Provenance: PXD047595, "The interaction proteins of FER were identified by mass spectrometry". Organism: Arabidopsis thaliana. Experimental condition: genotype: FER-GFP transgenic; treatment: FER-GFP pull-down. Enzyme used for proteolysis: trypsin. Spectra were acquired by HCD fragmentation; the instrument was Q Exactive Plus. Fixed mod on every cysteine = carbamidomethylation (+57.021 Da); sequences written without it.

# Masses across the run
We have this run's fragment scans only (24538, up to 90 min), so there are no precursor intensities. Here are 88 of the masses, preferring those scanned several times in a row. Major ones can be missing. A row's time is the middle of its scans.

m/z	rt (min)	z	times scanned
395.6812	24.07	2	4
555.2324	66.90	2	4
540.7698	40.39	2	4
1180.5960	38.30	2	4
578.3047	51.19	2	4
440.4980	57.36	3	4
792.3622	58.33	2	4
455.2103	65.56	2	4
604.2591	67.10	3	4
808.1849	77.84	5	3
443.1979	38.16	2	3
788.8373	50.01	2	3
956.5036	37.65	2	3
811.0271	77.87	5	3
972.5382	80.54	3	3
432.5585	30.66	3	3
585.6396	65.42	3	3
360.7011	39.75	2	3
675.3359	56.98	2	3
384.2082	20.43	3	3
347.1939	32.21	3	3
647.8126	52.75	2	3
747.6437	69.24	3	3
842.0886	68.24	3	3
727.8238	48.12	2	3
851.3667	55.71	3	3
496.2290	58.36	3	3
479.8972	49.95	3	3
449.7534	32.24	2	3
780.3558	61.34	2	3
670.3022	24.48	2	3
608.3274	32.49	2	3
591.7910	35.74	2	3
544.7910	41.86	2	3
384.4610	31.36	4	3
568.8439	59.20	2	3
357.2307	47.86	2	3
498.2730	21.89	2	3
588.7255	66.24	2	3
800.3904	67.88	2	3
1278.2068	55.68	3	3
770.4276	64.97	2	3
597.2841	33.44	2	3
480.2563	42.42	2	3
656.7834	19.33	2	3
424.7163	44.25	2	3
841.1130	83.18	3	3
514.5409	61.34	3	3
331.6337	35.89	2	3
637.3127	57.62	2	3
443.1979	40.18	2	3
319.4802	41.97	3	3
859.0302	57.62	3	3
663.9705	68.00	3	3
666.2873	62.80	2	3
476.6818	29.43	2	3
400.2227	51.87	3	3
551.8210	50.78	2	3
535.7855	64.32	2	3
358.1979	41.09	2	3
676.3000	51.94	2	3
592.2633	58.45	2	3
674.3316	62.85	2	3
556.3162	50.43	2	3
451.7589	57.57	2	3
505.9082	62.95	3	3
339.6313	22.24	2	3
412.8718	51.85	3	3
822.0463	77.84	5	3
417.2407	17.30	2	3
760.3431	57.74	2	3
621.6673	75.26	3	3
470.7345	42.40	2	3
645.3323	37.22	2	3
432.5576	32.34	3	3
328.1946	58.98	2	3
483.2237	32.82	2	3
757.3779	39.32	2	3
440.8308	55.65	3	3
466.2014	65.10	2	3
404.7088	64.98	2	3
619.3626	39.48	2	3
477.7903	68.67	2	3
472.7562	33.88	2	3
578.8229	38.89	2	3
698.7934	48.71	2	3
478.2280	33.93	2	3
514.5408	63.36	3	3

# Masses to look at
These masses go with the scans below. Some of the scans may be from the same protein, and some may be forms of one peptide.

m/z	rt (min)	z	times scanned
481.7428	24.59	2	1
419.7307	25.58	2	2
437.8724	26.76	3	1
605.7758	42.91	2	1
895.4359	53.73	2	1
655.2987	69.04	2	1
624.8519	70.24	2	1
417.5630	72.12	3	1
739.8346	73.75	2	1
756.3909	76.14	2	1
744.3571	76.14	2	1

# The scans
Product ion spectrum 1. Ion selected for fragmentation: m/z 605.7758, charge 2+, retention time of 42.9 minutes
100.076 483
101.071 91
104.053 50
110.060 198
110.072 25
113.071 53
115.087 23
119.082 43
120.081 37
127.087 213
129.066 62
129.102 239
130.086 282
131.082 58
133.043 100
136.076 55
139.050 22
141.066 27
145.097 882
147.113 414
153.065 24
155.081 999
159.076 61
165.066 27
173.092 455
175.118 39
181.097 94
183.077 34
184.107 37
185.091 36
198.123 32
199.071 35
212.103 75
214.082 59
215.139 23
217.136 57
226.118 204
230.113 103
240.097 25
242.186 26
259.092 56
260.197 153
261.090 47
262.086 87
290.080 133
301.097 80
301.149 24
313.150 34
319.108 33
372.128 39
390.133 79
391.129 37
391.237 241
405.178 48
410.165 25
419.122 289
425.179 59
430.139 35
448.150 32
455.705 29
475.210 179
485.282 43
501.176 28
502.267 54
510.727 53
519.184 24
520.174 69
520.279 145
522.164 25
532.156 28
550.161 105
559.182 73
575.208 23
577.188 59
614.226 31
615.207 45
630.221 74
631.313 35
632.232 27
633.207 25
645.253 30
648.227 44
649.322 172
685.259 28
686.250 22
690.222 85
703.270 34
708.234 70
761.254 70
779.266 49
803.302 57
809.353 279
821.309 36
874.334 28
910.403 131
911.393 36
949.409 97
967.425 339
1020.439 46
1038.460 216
Candidate: ATAGTCEEMIK
Conf.: about even
Close rivals: ATAGTCEEMLK [about even]
Fragment ions (best match): {"101.071": "int AG-CO", "104.053": "immonium M", "129.066": "int AG", "129.102": "y1-H2O", "130.086": "y1-NH3", "131.082": "int GT-CO", "133.043": "immonium C(cam)", "141.066": "int GT-H2O", "145.097": "a2", "147.113": "y1", "155.081": "b2-H2O", "159.076": "int GT", "173.092": "b2", "212.103": "int TAG-H2O", "226.118": "b3-H2O", "230.113": "int TAG", "242.186": "y2-H2O", "259.092": "int EE", "260.197": "y2", "261.090": "int EM", "262.086": "int TC", "290.080": "int CE", "301.097": "int GTC-H2O", "301.149": "b4", "319.108": "int GTC", "390.133": "int EEM", "391.129": "int TCE", "391.237": "y3", "405.178": "y6++", "419.122": "int CEE", "448.150": "int GTCE", "455.705": "y7++", "475.210": "y8-H2O++", "502.267": "y4-H2O", "510.727": "y9-H2O++", "520.174": "int TCEE", "520.279": "y4", "550.161": "int CEEM", "631.313": "y5-H2O", "649.322": "y5", "809.353": "y6", "910.403": "y7", "949.409": "y8-H2O", "967.425": "y8", "1038.460": "y9"}

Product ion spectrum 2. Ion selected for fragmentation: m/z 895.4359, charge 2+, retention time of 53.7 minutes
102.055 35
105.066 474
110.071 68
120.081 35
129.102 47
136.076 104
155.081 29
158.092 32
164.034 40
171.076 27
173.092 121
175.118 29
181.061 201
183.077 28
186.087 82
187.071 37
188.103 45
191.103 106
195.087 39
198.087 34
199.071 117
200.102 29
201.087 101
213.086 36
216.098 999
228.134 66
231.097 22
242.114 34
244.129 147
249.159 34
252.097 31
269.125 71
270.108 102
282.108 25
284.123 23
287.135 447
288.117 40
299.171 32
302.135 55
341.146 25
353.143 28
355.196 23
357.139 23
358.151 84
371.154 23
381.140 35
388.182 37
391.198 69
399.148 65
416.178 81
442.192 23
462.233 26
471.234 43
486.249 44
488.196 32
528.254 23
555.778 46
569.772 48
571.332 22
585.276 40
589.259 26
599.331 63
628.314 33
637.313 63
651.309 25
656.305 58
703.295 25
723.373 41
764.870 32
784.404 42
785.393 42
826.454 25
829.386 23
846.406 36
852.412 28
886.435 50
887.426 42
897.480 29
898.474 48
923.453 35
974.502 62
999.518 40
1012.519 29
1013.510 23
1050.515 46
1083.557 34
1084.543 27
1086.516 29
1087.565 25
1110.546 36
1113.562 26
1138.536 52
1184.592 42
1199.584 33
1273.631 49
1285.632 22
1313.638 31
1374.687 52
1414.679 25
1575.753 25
Candidate: SQAETGEIKGHYLNATA
Conf.: almost certain
Fragment ions: {"102.055": "immonium E", "110.071": "immonium H", "136.076": "immonium Y", "158.092": "int NA-CO", "173.092": "y2-H2O", "183.077": "int AE-H2O", "186.087": "int NA", "187.071": "int GE", "188.103": "a2", "191.103": "y2", "195.087": "int GH", "198.087": "b2-H2O", "199.071": "b2-NH3", "200.102": "int QA", "201.087": "int AE", "213.086": "int ET-H2O", "216.098": "b2", "228.134": "int LN", "231.097": "int ET", "244.129": "y3-H2O", "269.125": "b3-H2O", "270.108": "b3-NH3", "284.123": "int AET-H2O", "287.135": "b3", "288.117": "int ETG", "299.171": "int LNA", "302.135": "int AET", "358.151": "int GHY", "388.182": "a4", "391.198": "int YLN", "399.148": "b4-NH3", "416.178": "b4", "462.233": "int YLNA", "471.234": "int GHYL", "528.254": "int HYLN", "569.772": "b11++", "628.314": "y12-H2O++", "651.309": "b12++", "703.295": "b7", "764.870": "b14++", "829.386": "y8-NH3", "846.406": "y8", "886.435": "prec-H2O++", "974.502": "y9", "1110.546": "a11", "1138.536": "b11", "1199.584": "y11-NH3", "1273.631": "y12", "1374.687": "y13", "1414.679": "b13"}

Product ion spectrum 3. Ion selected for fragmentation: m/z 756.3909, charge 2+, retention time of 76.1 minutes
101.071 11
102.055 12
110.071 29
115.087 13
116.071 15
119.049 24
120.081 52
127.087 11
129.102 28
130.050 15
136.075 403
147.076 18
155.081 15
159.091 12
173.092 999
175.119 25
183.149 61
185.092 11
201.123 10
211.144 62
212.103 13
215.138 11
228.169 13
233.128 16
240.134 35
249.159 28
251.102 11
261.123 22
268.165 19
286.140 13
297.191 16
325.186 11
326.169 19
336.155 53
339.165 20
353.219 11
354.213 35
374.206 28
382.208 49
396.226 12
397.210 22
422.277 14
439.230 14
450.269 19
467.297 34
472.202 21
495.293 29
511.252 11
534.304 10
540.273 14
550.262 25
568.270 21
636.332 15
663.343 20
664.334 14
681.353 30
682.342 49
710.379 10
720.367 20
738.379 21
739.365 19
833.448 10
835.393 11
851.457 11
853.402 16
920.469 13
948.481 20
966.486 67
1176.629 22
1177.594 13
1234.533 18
Candidate: IGGGPLGEGLDPLYPG
Conf.: almost certain
Fragment ions: {"102.055": "immonium E", "136.075": "immonium Y", "155.081": "y2-H2O", "173.092": "y2", "183.149": "int PL-CO", "211.144": "int PL", "212.103": "int GGP", "233.128": "int YP-CO", "261.123": "int YP", "268.165": "int GPL", "286.140": "int GLD", "325.186": "int GGPL", "326.169": "int LDP", "336.155": "y3", "354.213": "a5", "374.206": "int PLY", "382.208": "b5", "397.210": "int PLGE", "467.297": "a6", "495.293": "b6", "534.304": "b7-H2O", "663.343": "b8-H2O", "681.353": "b8", "710.379": "a9", "720.367": "b9-H2O", "738.379": "b9", "833.448": "b10-H2O", "851.457": "b10", "948.481": "b11-H2O", "966.486": "b11", "1176.629": "b13"}

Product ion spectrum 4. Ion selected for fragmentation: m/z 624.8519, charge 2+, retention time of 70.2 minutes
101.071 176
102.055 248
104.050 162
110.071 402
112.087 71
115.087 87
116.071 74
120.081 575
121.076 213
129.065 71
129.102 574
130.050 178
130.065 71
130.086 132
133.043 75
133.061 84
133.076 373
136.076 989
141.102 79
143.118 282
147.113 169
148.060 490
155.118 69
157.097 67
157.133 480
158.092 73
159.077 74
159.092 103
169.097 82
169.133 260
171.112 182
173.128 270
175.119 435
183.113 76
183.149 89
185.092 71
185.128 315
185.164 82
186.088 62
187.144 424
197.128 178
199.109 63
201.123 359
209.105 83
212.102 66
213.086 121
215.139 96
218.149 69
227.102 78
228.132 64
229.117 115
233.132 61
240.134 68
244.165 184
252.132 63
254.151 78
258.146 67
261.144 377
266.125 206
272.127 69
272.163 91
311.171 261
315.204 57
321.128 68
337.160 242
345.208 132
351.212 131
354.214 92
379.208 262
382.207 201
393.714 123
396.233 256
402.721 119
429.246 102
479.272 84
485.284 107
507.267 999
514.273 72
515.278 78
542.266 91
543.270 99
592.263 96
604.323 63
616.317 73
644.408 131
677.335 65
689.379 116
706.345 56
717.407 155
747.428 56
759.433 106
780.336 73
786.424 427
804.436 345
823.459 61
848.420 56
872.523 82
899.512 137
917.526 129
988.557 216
Candidate: AVAHQPISIAIE
Conf.: almost certain
Fragment ions: {"101.071": "immonium Q", "102.055": "immonium E", "110.071": "immonium H", "130.050": "y1-H2O", "143.118": "a2", "148.060": "y1", "171.112": "b2", "254.151": "int SIA-H2O", "261.144": "y2", "272.163": "int SIA", "337.160": "int AHQ", "351.212": "a4", "379.208": "b4", "393.714": "b8-H2O++", "402.721": "b8++", "479.272": "a5", "507.267": "b5", "604.323": "b6", "717.407": "b7", "786.424": "b8-H2O", "804.436": "b8", "899.512": "b9-H2O", "917.526": "b9", "988.557": "b10"}

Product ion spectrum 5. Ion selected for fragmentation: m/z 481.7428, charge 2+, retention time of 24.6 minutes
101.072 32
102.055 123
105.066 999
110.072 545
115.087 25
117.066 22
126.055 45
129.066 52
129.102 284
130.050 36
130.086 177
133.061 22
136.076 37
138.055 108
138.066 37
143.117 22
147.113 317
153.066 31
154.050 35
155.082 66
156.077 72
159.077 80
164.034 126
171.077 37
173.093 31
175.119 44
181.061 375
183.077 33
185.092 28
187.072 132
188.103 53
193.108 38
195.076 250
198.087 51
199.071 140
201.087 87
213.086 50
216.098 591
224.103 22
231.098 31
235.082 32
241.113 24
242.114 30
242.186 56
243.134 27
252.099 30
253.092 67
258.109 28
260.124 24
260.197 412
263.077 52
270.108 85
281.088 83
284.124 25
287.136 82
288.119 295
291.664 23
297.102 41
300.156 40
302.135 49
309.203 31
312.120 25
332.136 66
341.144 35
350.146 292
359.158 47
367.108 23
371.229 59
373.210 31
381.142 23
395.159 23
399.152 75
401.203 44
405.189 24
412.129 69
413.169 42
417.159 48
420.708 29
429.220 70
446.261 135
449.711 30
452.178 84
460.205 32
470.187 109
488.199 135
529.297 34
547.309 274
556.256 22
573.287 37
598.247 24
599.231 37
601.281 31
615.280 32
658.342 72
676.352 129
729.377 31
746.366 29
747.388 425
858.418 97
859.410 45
Relative to scan 2, this peptide measures about 827.39 Da lighter. The peaks in common include scan 2's b2 and b3. Moved by the same mass: that scan's y9 to 147.113 (y1 here), y13 to 547.309 (y5 here).
Candidate: SQAETGEIK
Conf.: almost certain
Fragment ions: {"101.072": "immonium Q", "102.055": "immonium E", "129.102": "y1-H2O", "130.086": "y1-NH3", "147.113": "y1", "188.103": "a2", "198.087": "b2-H2O", "199.071": "b2-NH3", "216.098": "b2", "242.186": "y2-H2O", "260.197": "y2", "270.108": "b3-NH3", "284.124": "int AET-H2O", "287.136": "b3", "288.119": "int ETG", "300.156": "int GEI", "302.135": "int AET", "359.158": "int AETG", "371.229": "y3-H2O", "399.152": "b4-NH3", "401.203": "int TGEI", "417.159": "int ETGE", "429.220": "y8-H2O++", "446.261": "y4", "529.297": "y5-H2O", "547.309": "y5", "658.342": "y6-H2O", "676.352": "y6", "729.377": "y7-H2O", "747.388": "y7", "858.418": "y8-NH3"}

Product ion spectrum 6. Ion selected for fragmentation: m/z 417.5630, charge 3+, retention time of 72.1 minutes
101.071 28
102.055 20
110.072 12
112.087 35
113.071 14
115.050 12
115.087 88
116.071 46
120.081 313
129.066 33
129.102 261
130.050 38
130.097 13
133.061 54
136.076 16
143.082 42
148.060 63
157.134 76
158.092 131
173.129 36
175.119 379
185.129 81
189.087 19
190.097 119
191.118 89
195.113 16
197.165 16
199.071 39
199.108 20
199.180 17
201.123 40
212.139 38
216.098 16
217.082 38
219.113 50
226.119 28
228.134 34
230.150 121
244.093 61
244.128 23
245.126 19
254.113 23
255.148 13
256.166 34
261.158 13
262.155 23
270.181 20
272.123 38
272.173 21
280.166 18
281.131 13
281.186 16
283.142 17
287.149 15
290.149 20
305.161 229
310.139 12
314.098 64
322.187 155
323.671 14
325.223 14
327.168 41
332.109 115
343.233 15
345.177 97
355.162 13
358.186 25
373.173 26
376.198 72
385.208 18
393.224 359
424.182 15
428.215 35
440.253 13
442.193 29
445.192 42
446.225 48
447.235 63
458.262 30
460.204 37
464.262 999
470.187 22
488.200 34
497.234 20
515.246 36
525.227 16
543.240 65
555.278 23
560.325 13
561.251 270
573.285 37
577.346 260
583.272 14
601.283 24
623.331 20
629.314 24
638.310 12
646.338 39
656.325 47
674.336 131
Candidate: TKDTDILAAFR
Conf.: almost certain
Fragment ions: {"112.087": "immonium R-NH3", "115.087": "int AA-CO", "120.081": "immonium F", "143.082": "int AA", "157.134": "int LA-CO", "158.092": "y1-NH3", "175.119": "y1", "185.129": "int LA", "189.087": "int DT-CO", "191.118": "int AF-CO", "199.071": "int DT-H2O", "212.139": "b2-H2O", "217.082": "int DT", "219.113": "int AF", "230.150": "b2", "244.128": "int KD", "256.166": "int LAA", "272.123": "b5-H2O++", "281.131": "b5++", "290.149": "int AAF", "305.161": "y2-NH3", "314.098": "int DTD-H2O", "322.187": "y2", "327.168": "b3-H2O", "332.109": "int DTD", "345.177": "b3", "376.198": "y3-NH3", "385.208": "b7-H2O++", "393.224": "y3", "428.215": "b4-H2O", "445.192": "int DTDI", "446.225": "b4", "447.235": "y4-NH3", "460.204": "int KDTD", "464.262": "y4", "543.240": "b5-H2O", "561.251": "b5", "577.346": "y5", "646.338": "a6", "656.325": "b6-H2O", "674.336": "b6"}

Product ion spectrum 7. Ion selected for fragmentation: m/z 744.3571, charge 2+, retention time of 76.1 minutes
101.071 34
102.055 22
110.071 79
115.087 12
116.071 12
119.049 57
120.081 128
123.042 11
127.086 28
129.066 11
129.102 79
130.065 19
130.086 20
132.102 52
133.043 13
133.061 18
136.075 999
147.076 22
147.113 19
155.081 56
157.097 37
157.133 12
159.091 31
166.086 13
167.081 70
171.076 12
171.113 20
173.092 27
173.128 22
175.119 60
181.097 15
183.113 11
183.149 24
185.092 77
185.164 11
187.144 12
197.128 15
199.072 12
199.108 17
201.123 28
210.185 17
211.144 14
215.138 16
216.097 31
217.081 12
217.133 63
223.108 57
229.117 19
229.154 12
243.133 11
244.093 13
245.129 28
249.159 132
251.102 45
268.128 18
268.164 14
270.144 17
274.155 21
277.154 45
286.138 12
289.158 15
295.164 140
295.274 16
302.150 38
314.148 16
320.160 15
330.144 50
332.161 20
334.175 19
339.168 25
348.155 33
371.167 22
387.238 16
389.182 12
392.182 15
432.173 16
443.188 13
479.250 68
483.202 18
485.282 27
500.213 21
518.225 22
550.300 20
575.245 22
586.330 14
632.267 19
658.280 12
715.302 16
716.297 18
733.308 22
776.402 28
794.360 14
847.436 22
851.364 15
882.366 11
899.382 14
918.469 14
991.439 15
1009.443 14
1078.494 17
Candidate: YLGPFSENTPSYL
Conf.: more likely than not
Fragment ions: {"102.055": "immonium E", "120.081": "immonium F", "127.086": "int GP-CO", "132.102": "y1", "136.075": "immonium Y", "155.081": "int GP", "157.097": "int PS-CO", "167.081": "int PS-H2O", "171.113": "int LG", "181.097": "int TP-H2O", "185.092": "int PS", "199.072": "int SE-H2O", "199.108": "int TP", "216.097": "int NT", "217.081": "int SE", "217.133": "int PF-CO", "223.108": "int SY-CO", "244.093": "int EN", "245.129": "int PF", "249.159": "a2", "251.102": "int SY", "268.128": "int TPS-H2O", "268.164": "int LGP", "277.154": "b2", "286.138": "int TPS", "295.164": "y2", "302.150": "int GPF", "314.148": "int PFS-H2O", "330.144": "int PSY-H2O", "332.161": "int PFS", "334.175": "b3", "348.155": "int PSY", "389.182": "int GPFS", "432.173": "int SENT", "479.250": "y4", "575.245": "int PFSEN"}

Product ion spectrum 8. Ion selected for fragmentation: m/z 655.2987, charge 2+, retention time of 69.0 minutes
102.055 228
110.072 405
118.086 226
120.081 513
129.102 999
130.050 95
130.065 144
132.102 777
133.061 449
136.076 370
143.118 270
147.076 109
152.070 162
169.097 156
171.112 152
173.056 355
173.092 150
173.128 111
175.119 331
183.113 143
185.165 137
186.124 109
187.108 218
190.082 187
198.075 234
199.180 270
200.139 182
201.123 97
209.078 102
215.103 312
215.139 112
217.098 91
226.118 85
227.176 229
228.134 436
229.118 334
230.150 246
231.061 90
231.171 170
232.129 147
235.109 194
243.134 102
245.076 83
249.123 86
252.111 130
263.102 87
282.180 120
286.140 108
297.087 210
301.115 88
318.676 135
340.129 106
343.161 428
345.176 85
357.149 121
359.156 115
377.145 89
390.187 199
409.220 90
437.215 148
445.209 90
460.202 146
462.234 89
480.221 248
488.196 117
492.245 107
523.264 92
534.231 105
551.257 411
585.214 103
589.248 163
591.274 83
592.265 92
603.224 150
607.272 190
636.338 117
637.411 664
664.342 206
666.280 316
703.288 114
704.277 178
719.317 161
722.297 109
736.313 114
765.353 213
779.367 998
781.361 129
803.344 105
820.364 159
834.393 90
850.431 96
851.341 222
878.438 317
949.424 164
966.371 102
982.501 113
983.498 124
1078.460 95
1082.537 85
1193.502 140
Candidate: GGLDFTKDDENV
Conf.: almost certain
Fragment ions: {"102.055": "immonium E", "118.086": "y1", "120.081": "immonium F", "200.139": "a3", "215.103": "y2-NH3", "228.134": "b3", "232.129": "y2", "343.161": "b4", "591.274": "b6", "719.317": "y6", "803.344": "y7-NH3", "820.364": "y7", "834.393": "b8", "949.424": "b9", "1078.460": "b10"}

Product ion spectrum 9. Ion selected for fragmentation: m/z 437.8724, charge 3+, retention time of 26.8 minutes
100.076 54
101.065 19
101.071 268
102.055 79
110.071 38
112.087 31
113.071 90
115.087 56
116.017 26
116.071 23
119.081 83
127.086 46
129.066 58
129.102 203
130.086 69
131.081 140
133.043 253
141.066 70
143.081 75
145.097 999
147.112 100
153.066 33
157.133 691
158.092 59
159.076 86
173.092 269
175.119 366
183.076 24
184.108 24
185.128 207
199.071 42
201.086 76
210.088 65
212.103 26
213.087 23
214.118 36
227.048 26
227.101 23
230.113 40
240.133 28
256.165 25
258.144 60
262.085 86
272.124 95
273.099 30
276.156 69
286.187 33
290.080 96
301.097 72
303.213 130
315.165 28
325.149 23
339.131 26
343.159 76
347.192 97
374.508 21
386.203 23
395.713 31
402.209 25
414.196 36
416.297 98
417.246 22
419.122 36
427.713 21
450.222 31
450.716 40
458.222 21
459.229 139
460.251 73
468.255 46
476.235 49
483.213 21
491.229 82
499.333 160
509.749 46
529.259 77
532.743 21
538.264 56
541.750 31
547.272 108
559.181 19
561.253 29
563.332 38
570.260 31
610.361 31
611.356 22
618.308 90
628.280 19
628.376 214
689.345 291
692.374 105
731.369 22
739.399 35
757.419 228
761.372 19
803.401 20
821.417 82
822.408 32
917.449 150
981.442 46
Candidate: TAGTCEEM[+15.9949]IKR
Conf.: about even
Close rivals: TAGTCEEM[+15.9949]LKR [about even]
Fragment ions (best match): {"102.055": "immonium E", "112.087": "immonium R-NH3", "133.043": "immonium C(cam)", "145.097": "a2", "158.092": "y1-NH3", "173.092": "b2", "175.119": "y1", "212.103": "b3-H2O", "230.113": "b3", "286.187": "y2-NH3", "303.213": "y2", "402.209": "y6-H2O++", "416.297": "y3", "419.122": "int CEE", "459.229": "y7-CH4SO++", "491.229": "y7++", "499.333": "y4-CH4SO", "509.749": "y8-CH4SO++", "532.743": "y8-H2O++", "538.264": "y9-CH4SO++", "541.750": "y8++", "561.253": "y9-H2O++", "563.332": "y4", "570.260": "y9++", "628.376": "y5-CH4SO", "692.374": "y5", "757.419": "y6-CH4SO", "803.401": "y6-H2O", "821.417": "y6", "917.449": "y7-CH4SO", "981.442": "y7"}

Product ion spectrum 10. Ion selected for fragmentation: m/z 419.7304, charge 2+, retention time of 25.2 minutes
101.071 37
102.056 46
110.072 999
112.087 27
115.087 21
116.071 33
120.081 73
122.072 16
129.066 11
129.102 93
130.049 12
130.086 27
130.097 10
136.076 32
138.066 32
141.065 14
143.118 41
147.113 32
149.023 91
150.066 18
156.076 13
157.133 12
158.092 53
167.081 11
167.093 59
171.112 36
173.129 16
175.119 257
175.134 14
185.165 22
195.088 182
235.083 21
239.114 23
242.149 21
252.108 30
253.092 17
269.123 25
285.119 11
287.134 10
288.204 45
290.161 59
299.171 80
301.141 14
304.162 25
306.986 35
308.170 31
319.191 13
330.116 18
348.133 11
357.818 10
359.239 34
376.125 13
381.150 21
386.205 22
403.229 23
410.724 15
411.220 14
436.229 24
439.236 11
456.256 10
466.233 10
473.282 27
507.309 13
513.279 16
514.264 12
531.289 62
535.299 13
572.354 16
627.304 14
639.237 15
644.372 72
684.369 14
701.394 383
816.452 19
Candidate: HGIQVER
Conf.: almost certain
Fragment ions: {"101.071": "immonium Q", "102.056": "immonium E", "110.072": "immonium H", "112.087": "immonium R-NH3", "143.118": "int GI-CO", "158.092": "y1-NH3", "167.093": "a2", "171.112": "int GI", "175.119": "y1", "195.088": "b2", "242.149": "int IQ", "287.134": "y2-NH3", "290.161": "b3-H2O", "299.171": "int GIQ", "304.162": "y2", "308.170": "b3", "386.205": "y3-NH3", "403.229": "y3", "410.724": "prec-H2O++", "411.220": "prec-NH3++", "436.229": "b4", "513.279": "y4-H2O", "514.264": "y4-NH3", "531.289": "y4", "535.299": "b5", "644.372": "y5", "684.369": "y6-NH3", "701.394": "y6"}

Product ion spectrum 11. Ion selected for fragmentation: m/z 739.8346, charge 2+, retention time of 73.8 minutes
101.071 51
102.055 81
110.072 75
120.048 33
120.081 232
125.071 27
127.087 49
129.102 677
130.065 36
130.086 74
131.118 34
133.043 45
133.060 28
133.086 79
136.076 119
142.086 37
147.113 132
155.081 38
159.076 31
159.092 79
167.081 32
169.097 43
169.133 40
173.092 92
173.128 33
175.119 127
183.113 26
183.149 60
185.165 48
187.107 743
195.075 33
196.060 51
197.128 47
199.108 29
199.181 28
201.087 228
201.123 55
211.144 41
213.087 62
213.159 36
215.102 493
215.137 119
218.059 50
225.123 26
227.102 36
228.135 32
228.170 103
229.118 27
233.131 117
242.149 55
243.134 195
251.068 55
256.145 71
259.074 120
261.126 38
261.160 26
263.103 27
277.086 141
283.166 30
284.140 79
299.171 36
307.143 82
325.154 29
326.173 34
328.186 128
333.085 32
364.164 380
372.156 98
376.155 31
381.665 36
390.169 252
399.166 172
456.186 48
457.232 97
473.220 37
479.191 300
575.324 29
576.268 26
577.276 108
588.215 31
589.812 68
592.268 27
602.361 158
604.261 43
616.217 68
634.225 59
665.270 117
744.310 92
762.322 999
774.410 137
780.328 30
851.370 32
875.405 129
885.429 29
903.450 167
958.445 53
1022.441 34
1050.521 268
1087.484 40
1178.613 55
Candidate: DVLEM[+15.9949]IPWDGCK
Conf.: almost certain
Fragment ions: {"102.055": "immonium E", "129.102": "y1-H2O", "130.086": "y1-NH3", "133.043": "immonium C(cam)", "147.113": "y1", "159.092": "immonium W", "187.107": "a2", "215.102": "b2", "307.143": "y2", "328.186": "b3", "333.085": "int DGC", "364.164": "y3", "372.156": "int LEM[+15.9949]-H2O", "381.665": "y6++", "390.169": "int LEM[+15.9949]", "399.166": "int PWD", "456.186": "int PWDG", "457.232": "b4", "479.191": "y4", "576.268": "a5", "604.261": "b5", "616.217": "int PWDGC", "665.270": "y5", "744.310": "y6-H2O", "762.322": "y6", "875.405": "y7", "958.445": "y8-CH4SO", "1022.441": "y8", "1087.484": "y9-CH4SO"}

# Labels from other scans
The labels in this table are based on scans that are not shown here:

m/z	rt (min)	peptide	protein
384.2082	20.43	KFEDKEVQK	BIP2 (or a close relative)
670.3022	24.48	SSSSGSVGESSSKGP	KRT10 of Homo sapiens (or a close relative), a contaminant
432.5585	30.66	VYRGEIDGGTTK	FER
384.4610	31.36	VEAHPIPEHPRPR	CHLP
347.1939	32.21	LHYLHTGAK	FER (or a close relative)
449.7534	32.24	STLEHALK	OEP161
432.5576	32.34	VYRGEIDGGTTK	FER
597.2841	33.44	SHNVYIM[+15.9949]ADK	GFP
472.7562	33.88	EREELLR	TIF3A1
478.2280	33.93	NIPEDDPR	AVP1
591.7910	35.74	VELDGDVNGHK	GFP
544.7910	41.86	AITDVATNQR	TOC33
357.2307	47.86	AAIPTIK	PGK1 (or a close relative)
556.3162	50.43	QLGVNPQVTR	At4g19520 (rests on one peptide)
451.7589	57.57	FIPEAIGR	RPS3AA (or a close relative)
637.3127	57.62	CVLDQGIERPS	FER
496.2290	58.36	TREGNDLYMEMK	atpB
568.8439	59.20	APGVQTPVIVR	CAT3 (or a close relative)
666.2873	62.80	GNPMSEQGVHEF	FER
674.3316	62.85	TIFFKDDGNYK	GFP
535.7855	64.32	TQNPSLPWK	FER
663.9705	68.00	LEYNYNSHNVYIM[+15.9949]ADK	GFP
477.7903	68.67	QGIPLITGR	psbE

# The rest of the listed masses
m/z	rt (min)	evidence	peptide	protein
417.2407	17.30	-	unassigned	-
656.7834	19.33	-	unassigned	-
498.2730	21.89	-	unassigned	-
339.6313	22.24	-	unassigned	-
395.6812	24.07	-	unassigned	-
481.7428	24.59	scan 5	SQAETGEIK	rbcL
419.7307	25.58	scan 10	HGIQVER	rbcL
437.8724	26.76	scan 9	TAGTCEEM[+15.9949]IKR (I or L uncertain)	rbcL (or a close relative)
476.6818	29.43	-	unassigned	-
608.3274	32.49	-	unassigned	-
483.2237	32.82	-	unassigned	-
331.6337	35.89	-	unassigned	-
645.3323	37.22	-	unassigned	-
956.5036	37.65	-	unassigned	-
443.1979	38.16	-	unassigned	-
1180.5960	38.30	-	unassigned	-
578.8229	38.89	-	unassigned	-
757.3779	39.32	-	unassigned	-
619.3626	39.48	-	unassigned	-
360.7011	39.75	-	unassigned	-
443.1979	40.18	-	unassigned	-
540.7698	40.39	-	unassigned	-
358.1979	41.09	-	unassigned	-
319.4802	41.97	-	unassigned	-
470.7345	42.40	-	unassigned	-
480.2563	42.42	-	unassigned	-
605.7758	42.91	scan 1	ATAGTCEEMIK (I or L uncertain)	rbcL (or a close relative)
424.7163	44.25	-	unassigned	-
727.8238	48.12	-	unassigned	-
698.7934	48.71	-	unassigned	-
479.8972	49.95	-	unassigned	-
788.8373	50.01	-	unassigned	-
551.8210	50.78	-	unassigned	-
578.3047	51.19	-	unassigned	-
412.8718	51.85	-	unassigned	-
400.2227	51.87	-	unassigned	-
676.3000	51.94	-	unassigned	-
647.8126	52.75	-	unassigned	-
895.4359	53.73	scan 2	SQAETGEIKGHYLNATA	rbcL
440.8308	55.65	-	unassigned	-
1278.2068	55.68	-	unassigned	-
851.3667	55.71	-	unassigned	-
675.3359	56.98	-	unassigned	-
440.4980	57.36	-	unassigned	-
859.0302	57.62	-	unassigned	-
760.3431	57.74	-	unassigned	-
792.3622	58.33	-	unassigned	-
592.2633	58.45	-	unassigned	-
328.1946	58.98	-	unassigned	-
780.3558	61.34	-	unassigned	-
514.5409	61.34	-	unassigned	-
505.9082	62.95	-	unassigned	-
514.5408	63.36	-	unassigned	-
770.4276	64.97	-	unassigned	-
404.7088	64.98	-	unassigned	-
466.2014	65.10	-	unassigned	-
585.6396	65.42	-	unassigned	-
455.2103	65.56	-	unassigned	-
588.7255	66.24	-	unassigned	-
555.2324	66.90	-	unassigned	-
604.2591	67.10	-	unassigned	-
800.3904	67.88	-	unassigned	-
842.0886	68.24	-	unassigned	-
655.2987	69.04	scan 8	GGLDFTKDDENV	rbcL
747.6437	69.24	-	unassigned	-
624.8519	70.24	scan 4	AVAHQPISIAIE	RD21A
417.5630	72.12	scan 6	TKDTDILAAFR	rbcL
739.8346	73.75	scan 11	DVLEM[+15.9949]IPWDGCK	psaC
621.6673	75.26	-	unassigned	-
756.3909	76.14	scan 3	IGGGPLGEGLDPLYPG	LHCB2.4 (or a close relative)
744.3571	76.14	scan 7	YLGPFSENTPSYL (uncertain)	LHCB2.4 (or a close relative), if the peptide is right
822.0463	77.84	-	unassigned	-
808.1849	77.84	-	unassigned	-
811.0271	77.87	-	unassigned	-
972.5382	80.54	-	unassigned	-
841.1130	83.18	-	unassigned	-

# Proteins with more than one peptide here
- Scans 1, 2, 5, 6, 8, 9 and 10: 7 peptides of Ribulose bisphosphate carboxylase large chain (rbcL, O03042). These scans cover residues 31-41, 153-159, 195-206 and 228-253 of its 479 residues. 2 of the peptides could also come from a close relative.